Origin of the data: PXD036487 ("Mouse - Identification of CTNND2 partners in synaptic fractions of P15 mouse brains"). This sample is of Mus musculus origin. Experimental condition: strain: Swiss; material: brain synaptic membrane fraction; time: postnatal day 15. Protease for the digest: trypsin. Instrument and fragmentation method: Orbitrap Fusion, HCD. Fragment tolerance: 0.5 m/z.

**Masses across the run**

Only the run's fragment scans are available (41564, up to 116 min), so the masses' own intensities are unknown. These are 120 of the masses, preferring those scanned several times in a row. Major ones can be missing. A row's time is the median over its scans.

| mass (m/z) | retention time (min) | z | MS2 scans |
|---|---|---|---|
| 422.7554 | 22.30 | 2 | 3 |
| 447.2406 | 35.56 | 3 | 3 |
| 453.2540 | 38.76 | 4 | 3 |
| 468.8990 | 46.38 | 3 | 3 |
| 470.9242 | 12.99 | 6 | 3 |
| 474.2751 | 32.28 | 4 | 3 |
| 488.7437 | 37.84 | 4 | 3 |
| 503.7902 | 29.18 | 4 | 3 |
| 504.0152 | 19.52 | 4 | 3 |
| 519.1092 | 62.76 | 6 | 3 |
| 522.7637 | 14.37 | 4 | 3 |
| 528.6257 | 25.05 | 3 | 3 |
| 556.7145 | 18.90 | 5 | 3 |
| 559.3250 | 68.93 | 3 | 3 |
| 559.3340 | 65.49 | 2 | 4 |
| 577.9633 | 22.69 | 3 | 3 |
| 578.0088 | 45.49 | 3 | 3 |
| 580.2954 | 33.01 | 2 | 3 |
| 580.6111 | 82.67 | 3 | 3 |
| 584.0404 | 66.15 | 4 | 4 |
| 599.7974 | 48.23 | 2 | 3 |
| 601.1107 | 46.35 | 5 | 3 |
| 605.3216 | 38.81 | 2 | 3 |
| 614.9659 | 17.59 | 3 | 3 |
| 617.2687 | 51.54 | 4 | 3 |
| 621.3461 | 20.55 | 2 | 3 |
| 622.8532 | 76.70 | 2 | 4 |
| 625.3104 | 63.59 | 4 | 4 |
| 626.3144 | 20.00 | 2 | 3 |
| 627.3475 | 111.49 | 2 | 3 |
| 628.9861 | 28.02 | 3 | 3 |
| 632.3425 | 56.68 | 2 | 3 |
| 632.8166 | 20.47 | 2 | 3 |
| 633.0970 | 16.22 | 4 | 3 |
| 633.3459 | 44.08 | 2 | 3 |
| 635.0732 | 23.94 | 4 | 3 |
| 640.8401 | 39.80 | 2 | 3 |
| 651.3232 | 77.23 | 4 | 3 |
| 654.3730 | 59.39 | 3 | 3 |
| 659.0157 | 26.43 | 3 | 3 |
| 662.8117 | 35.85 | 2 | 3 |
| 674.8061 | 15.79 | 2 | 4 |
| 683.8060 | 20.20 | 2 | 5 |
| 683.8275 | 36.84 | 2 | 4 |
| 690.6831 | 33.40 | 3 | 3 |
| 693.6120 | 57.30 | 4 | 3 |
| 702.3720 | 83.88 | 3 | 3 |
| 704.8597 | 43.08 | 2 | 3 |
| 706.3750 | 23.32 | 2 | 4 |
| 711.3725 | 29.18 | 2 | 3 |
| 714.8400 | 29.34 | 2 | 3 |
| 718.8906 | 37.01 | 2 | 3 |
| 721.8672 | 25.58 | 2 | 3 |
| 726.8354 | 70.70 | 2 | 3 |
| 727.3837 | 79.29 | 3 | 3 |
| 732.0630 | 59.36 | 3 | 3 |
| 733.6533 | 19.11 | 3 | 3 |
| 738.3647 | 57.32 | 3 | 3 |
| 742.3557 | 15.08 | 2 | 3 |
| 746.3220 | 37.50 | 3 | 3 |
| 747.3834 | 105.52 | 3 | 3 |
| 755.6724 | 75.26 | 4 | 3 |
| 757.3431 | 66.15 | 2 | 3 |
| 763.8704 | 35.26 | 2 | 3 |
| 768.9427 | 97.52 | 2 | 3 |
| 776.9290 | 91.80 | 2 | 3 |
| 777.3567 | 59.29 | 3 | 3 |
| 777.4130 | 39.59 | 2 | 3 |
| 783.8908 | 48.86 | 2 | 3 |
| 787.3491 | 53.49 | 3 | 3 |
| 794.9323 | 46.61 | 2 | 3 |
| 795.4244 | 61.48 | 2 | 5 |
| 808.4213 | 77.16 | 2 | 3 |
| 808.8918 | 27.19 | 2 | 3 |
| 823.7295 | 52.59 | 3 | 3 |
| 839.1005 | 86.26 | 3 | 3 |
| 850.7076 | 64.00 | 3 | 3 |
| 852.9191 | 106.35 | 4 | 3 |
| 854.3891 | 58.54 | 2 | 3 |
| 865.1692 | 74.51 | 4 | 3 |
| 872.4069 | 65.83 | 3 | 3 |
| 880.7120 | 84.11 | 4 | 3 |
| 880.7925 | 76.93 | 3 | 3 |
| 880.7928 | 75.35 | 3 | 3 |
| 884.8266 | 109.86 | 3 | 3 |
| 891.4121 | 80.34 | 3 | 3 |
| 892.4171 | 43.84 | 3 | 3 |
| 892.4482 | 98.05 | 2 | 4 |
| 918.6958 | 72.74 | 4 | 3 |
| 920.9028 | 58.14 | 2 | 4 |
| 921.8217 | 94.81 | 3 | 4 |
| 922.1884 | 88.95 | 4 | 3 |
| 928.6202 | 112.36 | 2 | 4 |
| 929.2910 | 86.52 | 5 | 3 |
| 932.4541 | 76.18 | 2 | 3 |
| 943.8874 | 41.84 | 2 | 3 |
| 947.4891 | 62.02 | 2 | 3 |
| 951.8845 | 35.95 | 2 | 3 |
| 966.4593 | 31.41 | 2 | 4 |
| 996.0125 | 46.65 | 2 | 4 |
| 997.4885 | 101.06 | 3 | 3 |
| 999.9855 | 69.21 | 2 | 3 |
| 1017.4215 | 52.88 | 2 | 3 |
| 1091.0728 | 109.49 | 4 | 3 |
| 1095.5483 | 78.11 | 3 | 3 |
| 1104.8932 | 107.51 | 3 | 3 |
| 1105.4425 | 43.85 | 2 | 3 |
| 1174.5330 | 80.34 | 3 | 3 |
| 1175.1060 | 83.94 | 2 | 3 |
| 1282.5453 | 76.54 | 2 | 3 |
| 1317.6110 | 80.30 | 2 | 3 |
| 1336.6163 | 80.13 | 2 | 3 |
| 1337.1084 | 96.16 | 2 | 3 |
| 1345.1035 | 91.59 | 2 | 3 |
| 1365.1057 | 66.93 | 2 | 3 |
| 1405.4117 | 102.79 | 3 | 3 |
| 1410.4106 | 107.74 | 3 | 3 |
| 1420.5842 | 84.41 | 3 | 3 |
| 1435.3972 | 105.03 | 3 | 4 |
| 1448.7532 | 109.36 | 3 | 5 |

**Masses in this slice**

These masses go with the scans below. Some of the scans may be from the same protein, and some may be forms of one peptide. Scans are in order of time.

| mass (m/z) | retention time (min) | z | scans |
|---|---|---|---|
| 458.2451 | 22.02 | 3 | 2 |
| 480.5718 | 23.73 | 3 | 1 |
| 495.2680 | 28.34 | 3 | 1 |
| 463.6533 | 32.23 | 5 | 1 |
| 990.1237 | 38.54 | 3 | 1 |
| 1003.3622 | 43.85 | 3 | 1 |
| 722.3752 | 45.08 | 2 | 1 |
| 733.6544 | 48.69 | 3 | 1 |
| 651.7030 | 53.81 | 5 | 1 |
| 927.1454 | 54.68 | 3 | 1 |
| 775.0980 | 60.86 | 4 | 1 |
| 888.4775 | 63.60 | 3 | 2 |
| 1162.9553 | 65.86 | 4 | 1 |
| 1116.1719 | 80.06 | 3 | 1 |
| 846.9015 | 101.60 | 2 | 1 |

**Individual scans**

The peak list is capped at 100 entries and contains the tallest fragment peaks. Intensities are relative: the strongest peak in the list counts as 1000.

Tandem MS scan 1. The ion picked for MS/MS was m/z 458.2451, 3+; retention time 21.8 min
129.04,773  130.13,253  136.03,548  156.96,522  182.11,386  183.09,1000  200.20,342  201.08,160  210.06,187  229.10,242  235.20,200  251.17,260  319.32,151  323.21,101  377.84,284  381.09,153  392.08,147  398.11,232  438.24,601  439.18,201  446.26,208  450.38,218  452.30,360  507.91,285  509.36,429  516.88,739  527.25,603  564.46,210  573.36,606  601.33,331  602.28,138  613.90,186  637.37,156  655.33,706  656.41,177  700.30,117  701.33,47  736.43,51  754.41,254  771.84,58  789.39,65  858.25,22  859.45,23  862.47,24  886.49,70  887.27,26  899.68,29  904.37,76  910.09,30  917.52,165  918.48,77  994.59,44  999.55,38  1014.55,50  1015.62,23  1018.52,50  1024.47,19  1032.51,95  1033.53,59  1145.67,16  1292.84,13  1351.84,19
Top hit: QVLDYVKEGGHK - 99%
Source protein: FERM, ARHGEF and pleckstrin domain-containing protein 1 (Farp1, F8VPU2)
Assignments: y4 398.11 | y5 +E 527.25 | y6 +K 655.33 | y7 +V 754.41 | y7^2 377.84 | y8 +Y 917.52 | y10 +LD 1145.67 | y10^2 573.36 | y1-H2O 129.04 | y4-NH3 381.09 | y6-H2O 637.37 | y6-H2O^2 319.32 | y7-H2O 736.43 | y8-H2O^2 450.38 | y10-H2O^2 564.46 | b2-H2O 210.06 | b4-H2O 438.24 | b5-H2O 601.33 | b6-H2O 700.30 | a2 200.20 | b3-H2O or y3-H2O 323.21 | b9-H2O^2 or y9-H2O^2 507.91 | y9^2 or b9^2 516.88 | b11^2 or y11-H2O^2 613.90 | y9 or b9 1032.51 | precursor-H2O^3 452.30 | immonium Y 136.03 | b4-H2O isotope 439.18 | y6 isotope 656.41 | y8 isotope 918.48

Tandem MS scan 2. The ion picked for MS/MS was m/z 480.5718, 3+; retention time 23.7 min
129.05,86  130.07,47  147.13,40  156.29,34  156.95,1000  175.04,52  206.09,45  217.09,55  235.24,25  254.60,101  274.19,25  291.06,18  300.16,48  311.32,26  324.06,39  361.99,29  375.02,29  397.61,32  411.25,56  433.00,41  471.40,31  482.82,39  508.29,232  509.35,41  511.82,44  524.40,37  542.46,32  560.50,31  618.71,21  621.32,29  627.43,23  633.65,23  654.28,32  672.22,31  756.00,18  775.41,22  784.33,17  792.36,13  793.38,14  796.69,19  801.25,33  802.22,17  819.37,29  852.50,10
Top hit: SSSHGDTFLPHVR - 99%
Source protein: FERM domain-containing protein 5 (Frmd5, Q6P5H6)
Assignments: y2 +VR 274.19 | y3 +H 411.25 | y3^2 206.09 | y4 +P 508.29 | y4^2 254.60 | y5 +L 621.32 | y5^2 311.32 | b7 672.22 | b8 +F 819.37 | b8-H2O 801.25 | a2 147.13 | b2-H2O or y1-H2O 156.95 | y4 isotope 509.35 | b8-H2O isotope 802.22

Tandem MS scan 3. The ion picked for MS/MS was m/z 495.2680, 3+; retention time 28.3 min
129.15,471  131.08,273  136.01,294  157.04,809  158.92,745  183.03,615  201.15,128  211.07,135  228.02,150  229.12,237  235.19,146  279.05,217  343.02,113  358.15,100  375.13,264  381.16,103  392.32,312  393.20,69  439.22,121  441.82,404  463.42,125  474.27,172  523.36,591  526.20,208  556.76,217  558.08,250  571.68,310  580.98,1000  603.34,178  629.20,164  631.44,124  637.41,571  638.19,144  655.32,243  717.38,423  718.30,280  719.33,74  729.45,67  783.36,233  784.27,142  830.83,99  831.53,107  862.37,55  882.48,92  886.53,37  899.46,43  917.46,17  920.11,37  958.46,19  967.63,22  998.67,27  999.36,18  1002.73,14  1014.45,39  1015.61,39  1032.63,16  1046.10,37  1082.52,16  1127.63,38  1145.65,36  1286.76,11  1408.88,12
Top hit: [Gln->pyro-Glu]-QVLDYVKEGGHKK - 99%
Source protein: FERM, ARHGEF and pleckstrin domain-containing protein 1 (Farp1, F8VPU2)
Assignments: y4^2 235.19 | y5 +G 526.20 | y6 +E 655.32 | y7 +K 783.36 | y7^2 392.32 | y8 +V 882.48 | y8^2 441.82 | y9^2 +Y 523.36 | y10^2 +D 580.98 | y11^2 +L 637.41 | b2 +[Gln->pyro-Glu]-QV 211.07 | b4 +LD 439.22 | b8 958.46 | b9 +G 1015.61 | y1-H2O 129.15 | a2 183.03 | immonium Y 136.01 | y7 isotope 784.27

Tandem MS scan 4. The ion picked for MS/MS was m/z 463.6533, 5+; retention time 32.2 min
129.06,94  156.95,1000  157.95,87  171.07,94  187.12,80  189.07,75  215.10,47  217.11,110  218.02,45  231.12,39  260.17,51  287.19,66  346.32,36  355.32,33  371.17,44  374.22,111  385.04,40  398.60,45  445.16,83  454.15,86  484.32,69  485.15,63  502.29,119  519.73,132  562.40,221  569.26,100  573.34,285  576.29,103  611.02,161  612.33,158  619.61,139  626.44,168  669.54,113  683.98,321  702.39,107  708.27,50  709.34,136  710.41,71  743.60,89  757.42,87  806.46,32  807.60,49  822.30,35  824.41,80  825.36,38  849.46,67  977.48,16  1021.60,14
Top hit: VDVRPATRQNLSQFEAQARK - 99%
Source protein: Cleavage and polyadenylation specificity factor subunit 7 (Cpsf7, Q8BTV2)
Assignments: y3 +ARK 374.22 | y4 +Q 502.29 | y5 +A 573.34 | y5^2 287.19 | y6 +E 702.39 | y7 +F 849.46 | y8 +Q 977.48 | b2 +VD 215.10 | b10^2 569.26 | b12^2 +LS 669.54 | y1-H2O 129.06 | y4-H2O 484.32 | a2 187.12

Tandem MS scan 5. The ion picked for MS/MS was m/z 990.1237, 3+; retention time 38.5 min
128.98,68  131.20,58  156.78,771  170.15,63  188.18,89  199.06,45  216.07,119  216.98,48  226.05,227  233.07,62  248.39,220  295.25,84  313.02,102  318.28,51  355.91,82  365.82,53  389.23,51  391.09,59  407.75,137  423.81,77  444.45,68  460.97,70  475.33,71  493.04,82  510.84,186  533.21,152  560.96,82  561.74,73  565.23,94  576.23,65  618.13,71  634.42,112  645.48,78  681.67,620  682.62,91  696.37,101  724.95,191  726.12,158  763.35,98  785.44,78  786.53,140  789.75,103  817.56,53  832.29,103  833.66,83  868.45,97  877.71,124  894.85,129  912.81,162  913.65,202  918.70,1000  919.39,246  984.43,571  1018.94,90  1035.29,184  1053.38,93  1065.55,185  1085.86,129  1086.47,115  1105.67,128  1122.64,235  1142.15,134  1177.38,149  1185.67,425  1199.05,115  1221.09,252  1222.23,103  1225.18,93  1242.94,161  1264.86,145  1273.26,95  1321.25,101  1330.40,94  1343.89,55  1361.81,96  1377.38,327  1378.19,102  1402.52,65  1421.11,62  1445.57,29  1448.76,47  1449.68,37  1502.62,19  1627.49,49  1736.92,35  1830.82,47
Top hit: QSPQSASLTFGEGTESPGGQSCQQAKETK - 99%
Source protein: FERM, ARHGEF and pleckstrin domain-containing protein 1 (Farp1, F8VPU2)
Assignments: y2 +TK 248.39 | y5 +AKE 576.23 | y7 +QQ 832.29 | y13^2 681.67 | y14 +S 1448.76 | y14^2 724.95 | y15^2 +E 789.75 | y17^2 +GT 868.45 | y20^2 +FGE 1035.29 | y21^2 +T 1085.86 | y22^2 +L 1142.15 | y23^2 +S 1185.67 | y24^2 +A 1221.09 | y25^2 +S 1264.86 | y27^2 +PQ 1377.38 | y27^3 918.70 | y28^2 +S 1421.11 | b2 +QS 216.07 | b3 +P 313.02 | b14^2 696.37 | y1-H2O 128.98 | b2-NH3 199.06 | b3-H2O 295.25 | b11-H2O 1086.47 | b15-H2O 1502.62 | a2 188.18 | precursor-H2O^3 984.43 | y14 isotope 1449.68

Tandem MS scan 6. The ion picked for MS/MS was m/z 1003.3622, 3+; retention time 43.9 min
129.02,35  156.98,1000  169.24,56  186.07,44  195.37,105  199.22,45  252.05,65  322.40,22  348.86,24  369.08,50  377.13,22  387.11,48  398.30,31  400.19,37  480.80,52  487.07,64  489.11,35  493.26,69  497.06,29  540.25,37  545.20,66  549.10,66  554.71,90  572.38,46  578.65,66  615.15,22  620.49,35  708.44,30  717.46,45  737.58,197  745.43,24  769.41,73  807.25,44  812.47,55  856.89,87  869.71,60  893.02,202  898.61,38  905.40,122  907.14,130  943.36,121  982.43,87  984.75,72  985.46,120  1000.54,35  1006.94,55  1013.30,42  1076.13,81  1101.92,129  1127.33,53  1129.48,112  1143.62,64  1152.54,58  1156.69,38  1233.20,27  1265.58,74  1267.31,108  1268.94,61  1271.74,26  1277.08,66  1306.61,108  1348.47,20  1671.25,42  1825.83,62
Top hit: no reliable match

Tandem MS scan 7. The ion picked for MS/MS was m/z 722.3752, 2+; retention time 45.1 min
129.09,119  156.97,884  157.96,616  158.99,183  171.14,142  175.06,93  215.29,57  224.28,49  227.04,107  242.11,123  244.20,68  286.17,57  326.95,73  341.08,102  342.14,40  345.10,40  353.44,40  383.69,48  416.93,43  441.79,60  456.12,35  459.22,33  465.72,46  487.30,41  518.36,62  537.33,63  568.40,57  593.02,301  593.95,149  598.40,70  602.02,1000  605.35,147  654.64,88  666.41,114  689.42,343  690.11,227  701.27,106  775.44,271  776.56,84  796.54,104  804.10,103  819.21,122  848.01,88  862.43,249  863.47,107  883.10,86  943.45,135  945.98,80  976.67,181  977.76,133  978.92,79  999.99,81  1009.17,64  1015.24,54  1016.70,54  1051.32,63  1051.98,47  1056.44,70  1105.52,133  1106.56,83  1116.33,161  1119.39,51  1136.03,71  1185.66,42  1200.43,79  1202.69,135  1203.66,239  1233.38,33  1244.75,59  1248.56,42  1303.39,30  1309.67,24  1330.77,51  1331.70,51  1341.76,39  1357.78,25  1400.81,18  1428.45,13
Top hit: LGAPENSGISTLER - 99%
Source protein: FERM, ARHGEF and pleckstrin domain-containing protein 1 (Farp1, F8VPU2)
Assignments: y1 +R 175.06 | y4 +TLE 518.36 | y5 +S 605.35 | y7 +GI 775.44 | y8 +S 862.43 | y9 +N 976.67 | y10 +E 1105.52 | y11 +P 1202.69 | y11^2 602.02 | y13 +GA 1330.77 | b2 +LG 171.14 | b3 +A 242.11 | y2-H2O 286.17 | y11-NH3 1185.66 | y11-H2O^2 593.02 | b3-H2O 224.28 | y7 isotope 776.56 | y8 isotope 863.47 | y9 isotope 977.76 | y10 isotope 1106.56 | y13 isotope 1331.70

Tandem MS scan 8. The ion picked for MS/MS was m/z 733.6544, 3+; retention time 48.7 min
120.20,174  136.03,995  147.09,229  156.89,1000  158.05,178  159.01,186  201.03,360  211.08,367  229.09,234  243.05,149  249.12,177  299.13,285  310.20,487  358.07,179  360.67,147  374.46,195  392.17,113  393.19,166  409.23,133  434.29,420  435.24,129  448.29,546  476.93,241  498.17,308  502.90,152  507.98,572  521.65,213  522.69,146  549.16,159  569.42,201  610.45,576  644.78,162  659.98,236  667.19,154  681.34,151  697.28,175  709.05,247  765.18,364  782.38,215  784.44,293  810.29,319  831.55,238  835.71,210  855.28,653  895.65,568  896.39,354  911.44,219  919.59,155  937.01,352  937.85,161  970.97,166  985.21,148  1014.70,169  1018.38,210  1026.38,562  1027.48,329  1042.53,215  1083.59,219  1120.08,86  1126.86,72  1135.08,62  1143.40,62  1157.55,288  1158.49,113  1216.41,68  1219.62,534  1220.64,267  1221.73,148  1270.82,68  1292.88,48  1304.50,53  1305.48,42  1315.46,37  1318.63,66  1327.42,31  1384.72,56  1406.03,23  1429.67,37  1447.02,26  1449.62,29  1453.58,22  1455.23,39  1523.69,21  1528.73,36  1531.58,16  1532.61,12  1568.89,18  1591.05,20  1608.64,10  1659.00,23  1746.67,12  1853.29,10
Top hit: YYHRGAFFMDEDEEVYK - 99%
Source protein: Microfibrillar-associated protein 1A (Mfap1a, C0HKD8)
Assignments: y1 +K 147.09 | y2 +Y 310.20 | y3 +V 409.23 | y5 +EE 667.19 | y6 +D 782.38 | y7 +E 911.44 | y8 +D 1026.38 | y9 +M 1157.55 | y10 +F 1304.50 | y15^2 937.01 | b7^2 448.29 | b8 +F 1042.53 | b8^2 521.65 | b10^2 +MD 644.78 | b13^2 +EDE 831.55 | a2 299.13 | b7 or b14^2 895.65 | immonium F 120.20 | immonium Y 136.03 | y8 isotope 1027.48 | y9 isotope 1158.49 | y10 isotope 1305.48

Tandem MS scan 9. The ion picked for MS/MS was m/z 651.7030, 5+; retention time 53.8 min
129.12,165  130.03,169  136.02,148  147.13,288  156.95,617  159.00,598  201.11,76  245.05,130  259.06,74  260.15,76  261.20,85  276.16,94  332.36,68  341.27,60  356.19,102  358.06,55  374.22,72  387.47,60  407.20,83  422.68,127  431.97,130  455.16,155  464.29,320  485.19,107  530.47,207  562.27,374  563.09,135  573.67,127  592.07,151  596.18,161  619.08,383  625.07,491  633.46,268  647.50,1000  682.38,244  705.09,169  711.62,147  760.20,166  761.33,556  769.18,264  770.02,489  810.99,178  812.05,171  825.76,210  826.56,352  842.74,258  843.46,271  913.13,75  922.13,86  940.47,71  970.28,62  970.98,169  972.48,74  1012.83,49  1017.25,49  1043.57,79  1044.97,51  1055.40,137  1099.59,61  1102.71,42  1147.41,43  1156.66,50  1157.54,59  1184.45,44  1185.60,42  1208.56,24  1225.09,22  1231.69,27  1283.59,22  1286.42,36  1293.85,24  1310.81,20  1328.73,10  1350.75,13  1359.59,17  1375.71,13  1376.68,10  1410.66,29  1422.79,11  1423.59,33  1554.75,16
Top hit: RYVSGKRPDYAPMESSDEEDEEFQFIK at M+2 - 99%
Source protein: Microfibrillar-associated protein 1A (Mfap1a, C0HKD8)
Assignments: y1 +K 147.13 | y2 +I 260.15 | y3 +F 407.20 | y5 +FQ 682.38 | y7 +EE 940.47 | y8 +D 1055.40 | y9 +E 1184.45 | b9^2 530.47 | b11 +YA 1293.85 | b13^2 +PM 761.33 | b14^2 +E 825.76 | b16^2 +SS 913.13 | b19^2 +DEE 1099.59 | b22^2 +DEE 1286.42 | b24^2 +FQ 1423.59 | y1-NH3 130.03 | y11-H2O 1410.66 | a1 or y1-H2O 129.12 | b11^2 or b17^3 647.50 | immonium Y 136.02

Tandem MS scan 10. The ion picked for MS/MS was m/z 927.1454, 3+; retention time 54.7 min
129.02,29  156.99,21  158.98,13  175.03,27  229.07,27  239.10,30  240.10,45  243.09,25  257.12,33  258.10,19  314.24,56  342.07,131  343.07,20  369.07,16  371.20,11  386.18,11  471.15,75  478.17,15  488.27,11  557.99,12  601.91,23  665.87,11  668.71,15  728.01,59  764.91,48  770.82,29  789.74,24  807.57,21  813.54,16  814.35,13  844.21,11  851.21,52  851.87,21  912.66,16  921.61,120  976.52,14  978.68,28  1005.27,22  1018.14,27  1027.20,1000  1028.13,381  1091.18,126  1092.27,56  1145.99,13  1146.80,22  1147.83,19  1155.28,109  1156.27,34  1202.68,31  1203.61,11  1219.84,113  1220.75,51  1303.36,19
Top hit: [Acetyl]-GEIEQKPTPASRLGAPENSGISTLER - 90%
Source protein: FERM, ARHGEF and pleckstrin domain-containing protein 1 (Farp1, F8VPU2)
Assignments: y1 +R 175.03 | y11 1202.68 | y19^2 978.68 | y20^2 +P 1027.20 | y21^2 +K 1091.18 | y21^3 728.01 | y22^2 +Q 1155.28 | y23^2 +E 1219.84 | y24^3 +I 851.21 | b2 +[Acetyl]-GE 229.07 | b3 +I 342.07 | b4 +E 471.15 | y1-H2O 156.99 | y20-H2O^2 1018.14 | a3 314.24 | y11 isotope 1203.61

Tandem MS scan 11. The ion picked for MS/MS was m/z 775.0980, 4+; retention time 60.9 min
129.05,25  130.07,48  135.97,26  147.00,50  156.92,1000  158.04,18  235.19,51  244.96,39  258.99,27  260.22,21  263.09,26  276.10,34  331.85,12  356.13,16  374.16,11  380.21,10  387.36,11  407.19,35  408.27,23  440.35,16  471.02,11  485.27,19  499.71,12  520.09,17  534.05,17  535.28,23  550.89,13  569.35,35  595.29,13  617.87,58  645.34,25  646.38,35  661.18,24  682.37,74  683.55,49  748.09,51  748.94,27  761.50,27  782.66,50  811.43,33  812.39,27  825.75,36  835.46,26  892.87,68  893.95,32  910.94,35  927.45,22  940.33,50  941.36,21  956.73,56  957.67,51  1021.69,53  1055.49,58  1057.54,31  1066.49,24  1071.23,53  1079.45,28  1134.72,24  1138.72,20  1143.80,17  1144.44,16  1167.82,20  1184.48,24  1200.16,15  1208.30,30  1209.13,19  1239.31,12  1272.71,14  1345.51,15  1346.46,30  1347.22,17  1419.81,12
Top hit: YVSGKRPDYAPMESSDEEDEEFQFIK at M+1 - 70%
Source protein: Microfibrillar-associated protein 1A (Mfap1a, C0HKD8), if the peptide is right
Assignments: y1 +K 147.00 | y5 682.37 | y6 +E 811.43 | y8 +DE 1055.49 | y9 +E 1184.48 | b2 +YV 263.09 | b9 1066.49 | b10^2 +A 569.35 | b11^2 +P 617.87 | y1-H2O 129.05 | y1-NH3 130.07 | a2 235.19

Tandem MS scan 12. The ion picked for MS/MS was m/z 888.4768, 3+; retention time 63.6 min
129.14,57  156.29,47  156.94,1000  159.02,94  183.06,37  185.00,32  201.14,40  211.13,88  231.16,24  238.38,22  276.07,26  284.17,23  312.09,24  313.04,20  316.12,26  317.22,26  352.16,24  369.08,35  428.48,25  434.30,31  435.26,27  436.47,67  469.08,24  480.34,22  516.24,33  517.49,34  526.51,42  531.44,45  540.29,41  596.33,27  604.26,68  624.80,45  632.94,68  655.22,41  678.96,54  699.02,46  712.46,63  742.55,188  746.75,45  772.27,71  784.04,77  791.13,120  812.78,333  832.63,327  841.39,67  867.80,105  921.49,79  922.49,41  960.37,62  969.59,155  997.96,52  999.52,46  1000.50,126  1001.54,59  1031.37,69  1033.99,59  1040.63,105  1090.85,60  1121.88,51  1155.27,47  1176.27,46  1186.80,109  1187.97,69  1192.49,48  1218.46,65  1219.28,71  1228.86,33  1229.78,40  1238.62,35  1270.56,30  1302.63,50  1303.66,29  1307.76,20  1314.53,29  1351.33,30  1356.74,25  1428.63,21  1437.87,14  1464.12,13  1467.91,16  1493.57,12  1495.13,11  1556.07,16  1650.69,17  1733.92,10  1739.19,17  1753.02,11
Top hit: [Acetyl]-SVPSALM[Oxidation]KQPPIQSTAGAVPVRNEK - 99%
Source protein: Microfibrillar-associated protein 1A (Mfap1a, C0HKD8)
Assignments: y2 +EK 276.07 | y6 742.55 | y7 +V 841.39 | y9 +GA 969.59 | y10 +A 1040.63 | y12 +ST 1228.86 | y13 +Q 1356.74 | y13^2 678.96 | y15^2 +PI 784.04 | y16^2 +P 832.63 | y20^2 1090.85 | y23^2 +PSA 1218.46 | b9 1000.50 | b12 +PPI 1307.76 | y1-H2O 129.14 | b2-H2O 211.13 | b17-H2O^2 867.80 | a2 201.14 | b23-H2O^3 or b23-NH3^3 791.13 | b15^2 or y23^3 812.78 | b9 isotope 1001.54

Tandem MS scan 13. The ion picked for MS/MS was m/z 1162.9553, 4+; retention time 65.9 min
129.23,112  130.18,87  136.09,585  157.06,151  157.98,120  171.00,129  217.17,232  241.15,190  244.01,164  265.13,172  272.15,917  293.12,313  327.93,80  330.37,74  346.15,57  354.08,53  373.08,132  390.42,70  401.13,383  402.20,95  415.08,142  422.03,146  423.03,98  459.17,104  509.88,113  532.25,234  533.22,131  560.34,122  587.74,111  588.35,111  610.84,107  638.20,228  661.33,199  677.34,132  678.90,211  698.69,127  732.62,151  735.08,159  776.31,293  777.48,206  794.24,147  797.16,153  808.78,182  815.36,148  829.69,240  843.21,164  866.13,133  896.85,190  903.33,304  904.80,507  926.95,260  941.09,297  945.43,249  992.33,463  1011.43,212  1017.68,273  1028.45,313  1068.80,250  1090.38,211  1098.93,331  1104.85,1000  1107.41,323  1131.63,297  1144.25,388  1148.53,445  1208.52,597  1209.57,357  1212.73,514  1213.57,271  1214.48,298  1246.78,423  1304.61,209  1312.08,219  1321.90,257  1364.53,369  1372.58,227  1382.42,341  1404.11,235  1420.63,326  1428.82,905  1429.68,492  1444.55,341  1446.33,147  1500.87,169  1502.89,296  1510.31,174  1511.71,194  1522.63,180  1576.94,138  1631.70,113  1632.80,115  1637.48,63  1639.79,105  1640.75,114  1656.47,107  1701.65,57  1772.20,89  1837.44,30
Top hit: KN[Deamidated]EEMEVMEVEDEGRSGEESESESEYEEYTDSEDEMEPR - 90%
Source protein: Microfibrillar-associated protein 1A (Mfap1a, C0HKD8)
Assignments: y2 +PR 272.15 | y3 +E 401.13 | y4 +M 532.25 | y5 +E 661.33 | y6 +D 776.31 | y9 +DSE 1107.41 | y10 +T 1208.52 | y13^2 +EEY 815.36 | y14^2 +Y 896.85 | b2 +KN[Deamidated] 244.01 | b3 +E 373.08 | b10^2 610.84 | b19^2 1104.85 | b20^2 +S 1148.53 | b21^2 +E 1212.73 | b24^2 +SES 1364.53 | b25^2 +E 1428.82 | b28^2 +YEE 1639.79 | y1-H2O 157.06 | y9-NH3 1090.38 | b23-H2O^2 1312.08 | y8 or b8 992.33 | immonium Y 136.09 | y3 isotope 402.20 | y10 isotope 1209.57

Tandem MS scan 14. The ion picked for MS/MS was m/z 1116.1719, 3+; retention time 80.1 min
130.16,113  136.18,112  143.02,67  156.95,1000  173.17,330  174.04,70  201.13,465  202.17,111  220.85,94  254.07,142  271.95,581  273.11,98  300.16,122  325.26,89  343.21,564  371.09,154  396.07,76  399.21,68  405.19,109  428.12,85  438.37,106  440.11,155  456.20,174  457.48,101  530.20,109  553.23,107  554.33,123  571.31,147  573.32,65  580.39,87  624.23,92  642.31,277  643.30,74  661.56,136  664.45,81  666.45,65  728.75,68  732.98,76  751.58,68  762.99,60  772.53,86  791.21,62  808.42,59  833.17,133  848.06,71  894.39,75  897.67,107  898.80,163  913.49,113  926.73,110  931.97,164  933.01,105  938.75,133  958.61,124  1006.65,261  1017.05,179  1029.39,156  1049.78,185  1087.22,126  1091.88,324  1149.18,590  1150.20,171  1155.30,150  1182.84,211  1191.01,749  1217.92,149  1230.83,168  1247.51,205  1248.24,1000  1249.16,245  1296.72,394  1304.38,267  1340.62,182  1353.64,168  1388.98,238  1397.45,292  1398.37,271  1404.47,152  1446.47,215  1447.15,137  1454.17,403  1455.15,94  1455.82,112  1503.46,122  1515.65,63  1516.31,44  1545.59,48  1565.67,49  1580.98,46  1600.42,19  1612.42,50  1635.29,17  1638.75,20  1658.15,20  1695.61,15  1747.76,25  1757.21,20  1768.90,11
Top hit: SLAALDALNT[Phospho]DDENDEEEYEAWKVRELK - 95%
Source protein: Microfibrillar-associated protein 1A (Mfap1a, C0HKD8)
Assignments: y6 772.53 | y7 +W 958.61 | y10^2 +YEA 661.56 | y17^2 1091.88 | y18^2 +D 1149.18 | y20^2 +NT[Phospho] 1296.72 | y22^2 +AL 1388.98 | y23^2 +D 1446.47 | y26^3 +AAL 1049.78 | y27^3 +L 1087.22 | b2 +SL 201.13 | b3 +A 271.95 | b4 +A 343.21 | b5 +L 456.20 | b6 +D 571.31 | b7 +A 642.31 | b15 1638.75 | y19-H3PO4^2 1191.01 | y20-H3PO4^2 1247.51 | y24-H3PO4^2 1454.17 | b3-H2O 254.07 | b4-H2O 325.26 | b6-H2O 553.23 | b7-H2O 624.23 | a2 173.17 | immonium Y 136.18 | b7 isotope 643.30

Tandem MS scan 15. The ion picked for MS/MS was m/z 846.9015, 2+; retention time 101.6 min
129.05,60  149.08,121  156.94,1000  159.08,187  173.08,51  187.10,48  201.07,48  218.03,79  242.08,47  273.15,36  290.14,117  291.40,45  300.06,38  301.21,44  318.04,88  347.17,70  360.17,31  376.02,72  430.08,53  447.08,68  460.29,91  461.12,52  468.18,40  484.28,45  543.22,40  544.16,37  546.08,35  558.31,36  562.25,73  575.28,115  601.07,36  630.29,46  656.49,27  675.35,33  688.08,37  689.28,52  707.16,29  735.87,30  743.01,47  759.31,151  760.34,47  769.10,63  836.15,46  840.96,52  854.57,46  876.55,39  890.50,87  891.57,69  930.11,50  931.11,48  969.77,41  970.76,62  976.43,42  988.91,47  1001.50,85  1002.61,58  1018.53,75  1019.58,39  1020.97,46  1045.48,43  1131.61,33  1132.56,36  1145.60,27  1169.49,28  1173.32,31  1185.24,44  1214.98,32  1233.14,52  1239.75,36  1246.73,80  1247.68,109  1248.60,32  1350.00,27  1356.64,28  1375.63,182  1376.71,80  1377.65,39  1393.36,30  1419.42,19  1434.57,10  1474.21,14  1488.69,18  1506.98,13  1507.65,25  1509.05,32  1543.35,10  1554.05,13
Top hit: WMEDIQMAIDLAEK - 98%
Source protein: FERM, ARHGEF and pleckstrin domain-containing protein 1 (Farp1, F8VPU2)
Assignments: y3 +AEK 347.17 | y4 +L 460.29 | y5 +D 575.28 | y7 +AI 759.31 | y8 +M 890.50 | y9 +Q 1018.53 | y10 +I 1131.61 | y11 +D 1246.73 | y12 +E 1375.63 | b2 +WM 318.04 | b3 +E 447.08 | b4 +D 562.25 | b5 +I 675.35 | y1-H2O 129.05 | y5-NH3 558.31 | y9-NH3 1001.50 | y13-H2O 1488.69 | b2-H2O 300.06 | a2 290.14 | y7 isotope 760.34 | y9-NH3 isotope 1002.61 | y9 isotope 1019.58 | y12 isotope 1376.71

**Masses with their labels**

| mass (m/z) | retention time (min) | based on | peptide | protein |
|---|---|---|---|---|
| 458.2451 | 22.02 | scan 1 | QVLDYVKEGGHK | Farp1 |
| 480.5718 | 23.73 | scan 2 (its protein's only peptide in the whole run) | SSSHGDTFLPHVR | Frmd5 (rests on one peptide) |
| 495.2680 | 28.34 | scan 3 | [Gln->pyro-Glu]-QVLDYVKEGGHKK | Farp1 |
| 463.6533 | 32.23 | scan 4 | VDVRPATRQNLSQFEAQARK | Cpsf7 |
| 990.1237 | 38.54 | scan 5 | QSPQSASLTFGEGTESPGGQSCQQAKETK | Farp1 |
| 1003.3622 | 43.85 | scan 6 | unknown | - |
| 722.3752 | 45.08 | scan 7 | LGAPENSGISTLER | Farp1 |
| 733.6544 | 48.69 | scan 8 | YYHRGAFFMDEDEEVYK | Mfap1a |
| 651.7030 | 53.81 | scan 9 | RYVSGKRPDYAPMESSDEEDEEFQFIK at M+2 | Mfap1a |
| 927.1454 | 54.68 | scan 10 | [Acetyl]-GEIEQKPTPASRLGAPENSGISTLER | Farp1 |
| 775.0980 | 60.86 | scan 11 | YVSGKRPDYAPMESSDEEDEEFQFIK at M+1 (uncertain) | Mfap1a, if the peptide is right |
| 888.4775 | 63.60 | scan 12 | [Acetyl]-SVPSALM[Oxidation]KQPPIQSTAGAVPVRNEK | Mfap1a |
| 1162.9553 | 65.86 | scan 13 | KN[Deamidated]EEMEVMEVEDEGRSGEESESESEYEEYTDSEDEMEPR | Mfap1a |
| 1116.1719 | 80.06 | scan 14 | SLAALDALNT[Phospho]DDENDEEEYEAWKVRELK | Mfap1a |
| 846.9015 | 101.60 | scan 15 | WMEDIQMAIDLAEK | Farp1 |

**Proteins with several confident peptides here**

- Scans 1, 3, 5, 7, 10 and 15: 6 peptides of FERM, ARHGEF and pleckstrin domain-containing protein 1 (Farp1, F8VPU2). These scans cover residues 2-27, 346-358, 388-416 and 850-863 of its 1048 residues.
- Scans 8, 9, 12, 13 and 14: 5 peptides of Microfibrillar-associated protein 1A (Mfap1a, C0HKD8). These scans cover residues 2-26, 38-64, 160-198, 258-285 and 341-357 of its 439 residues. Scan 11 may belong here too.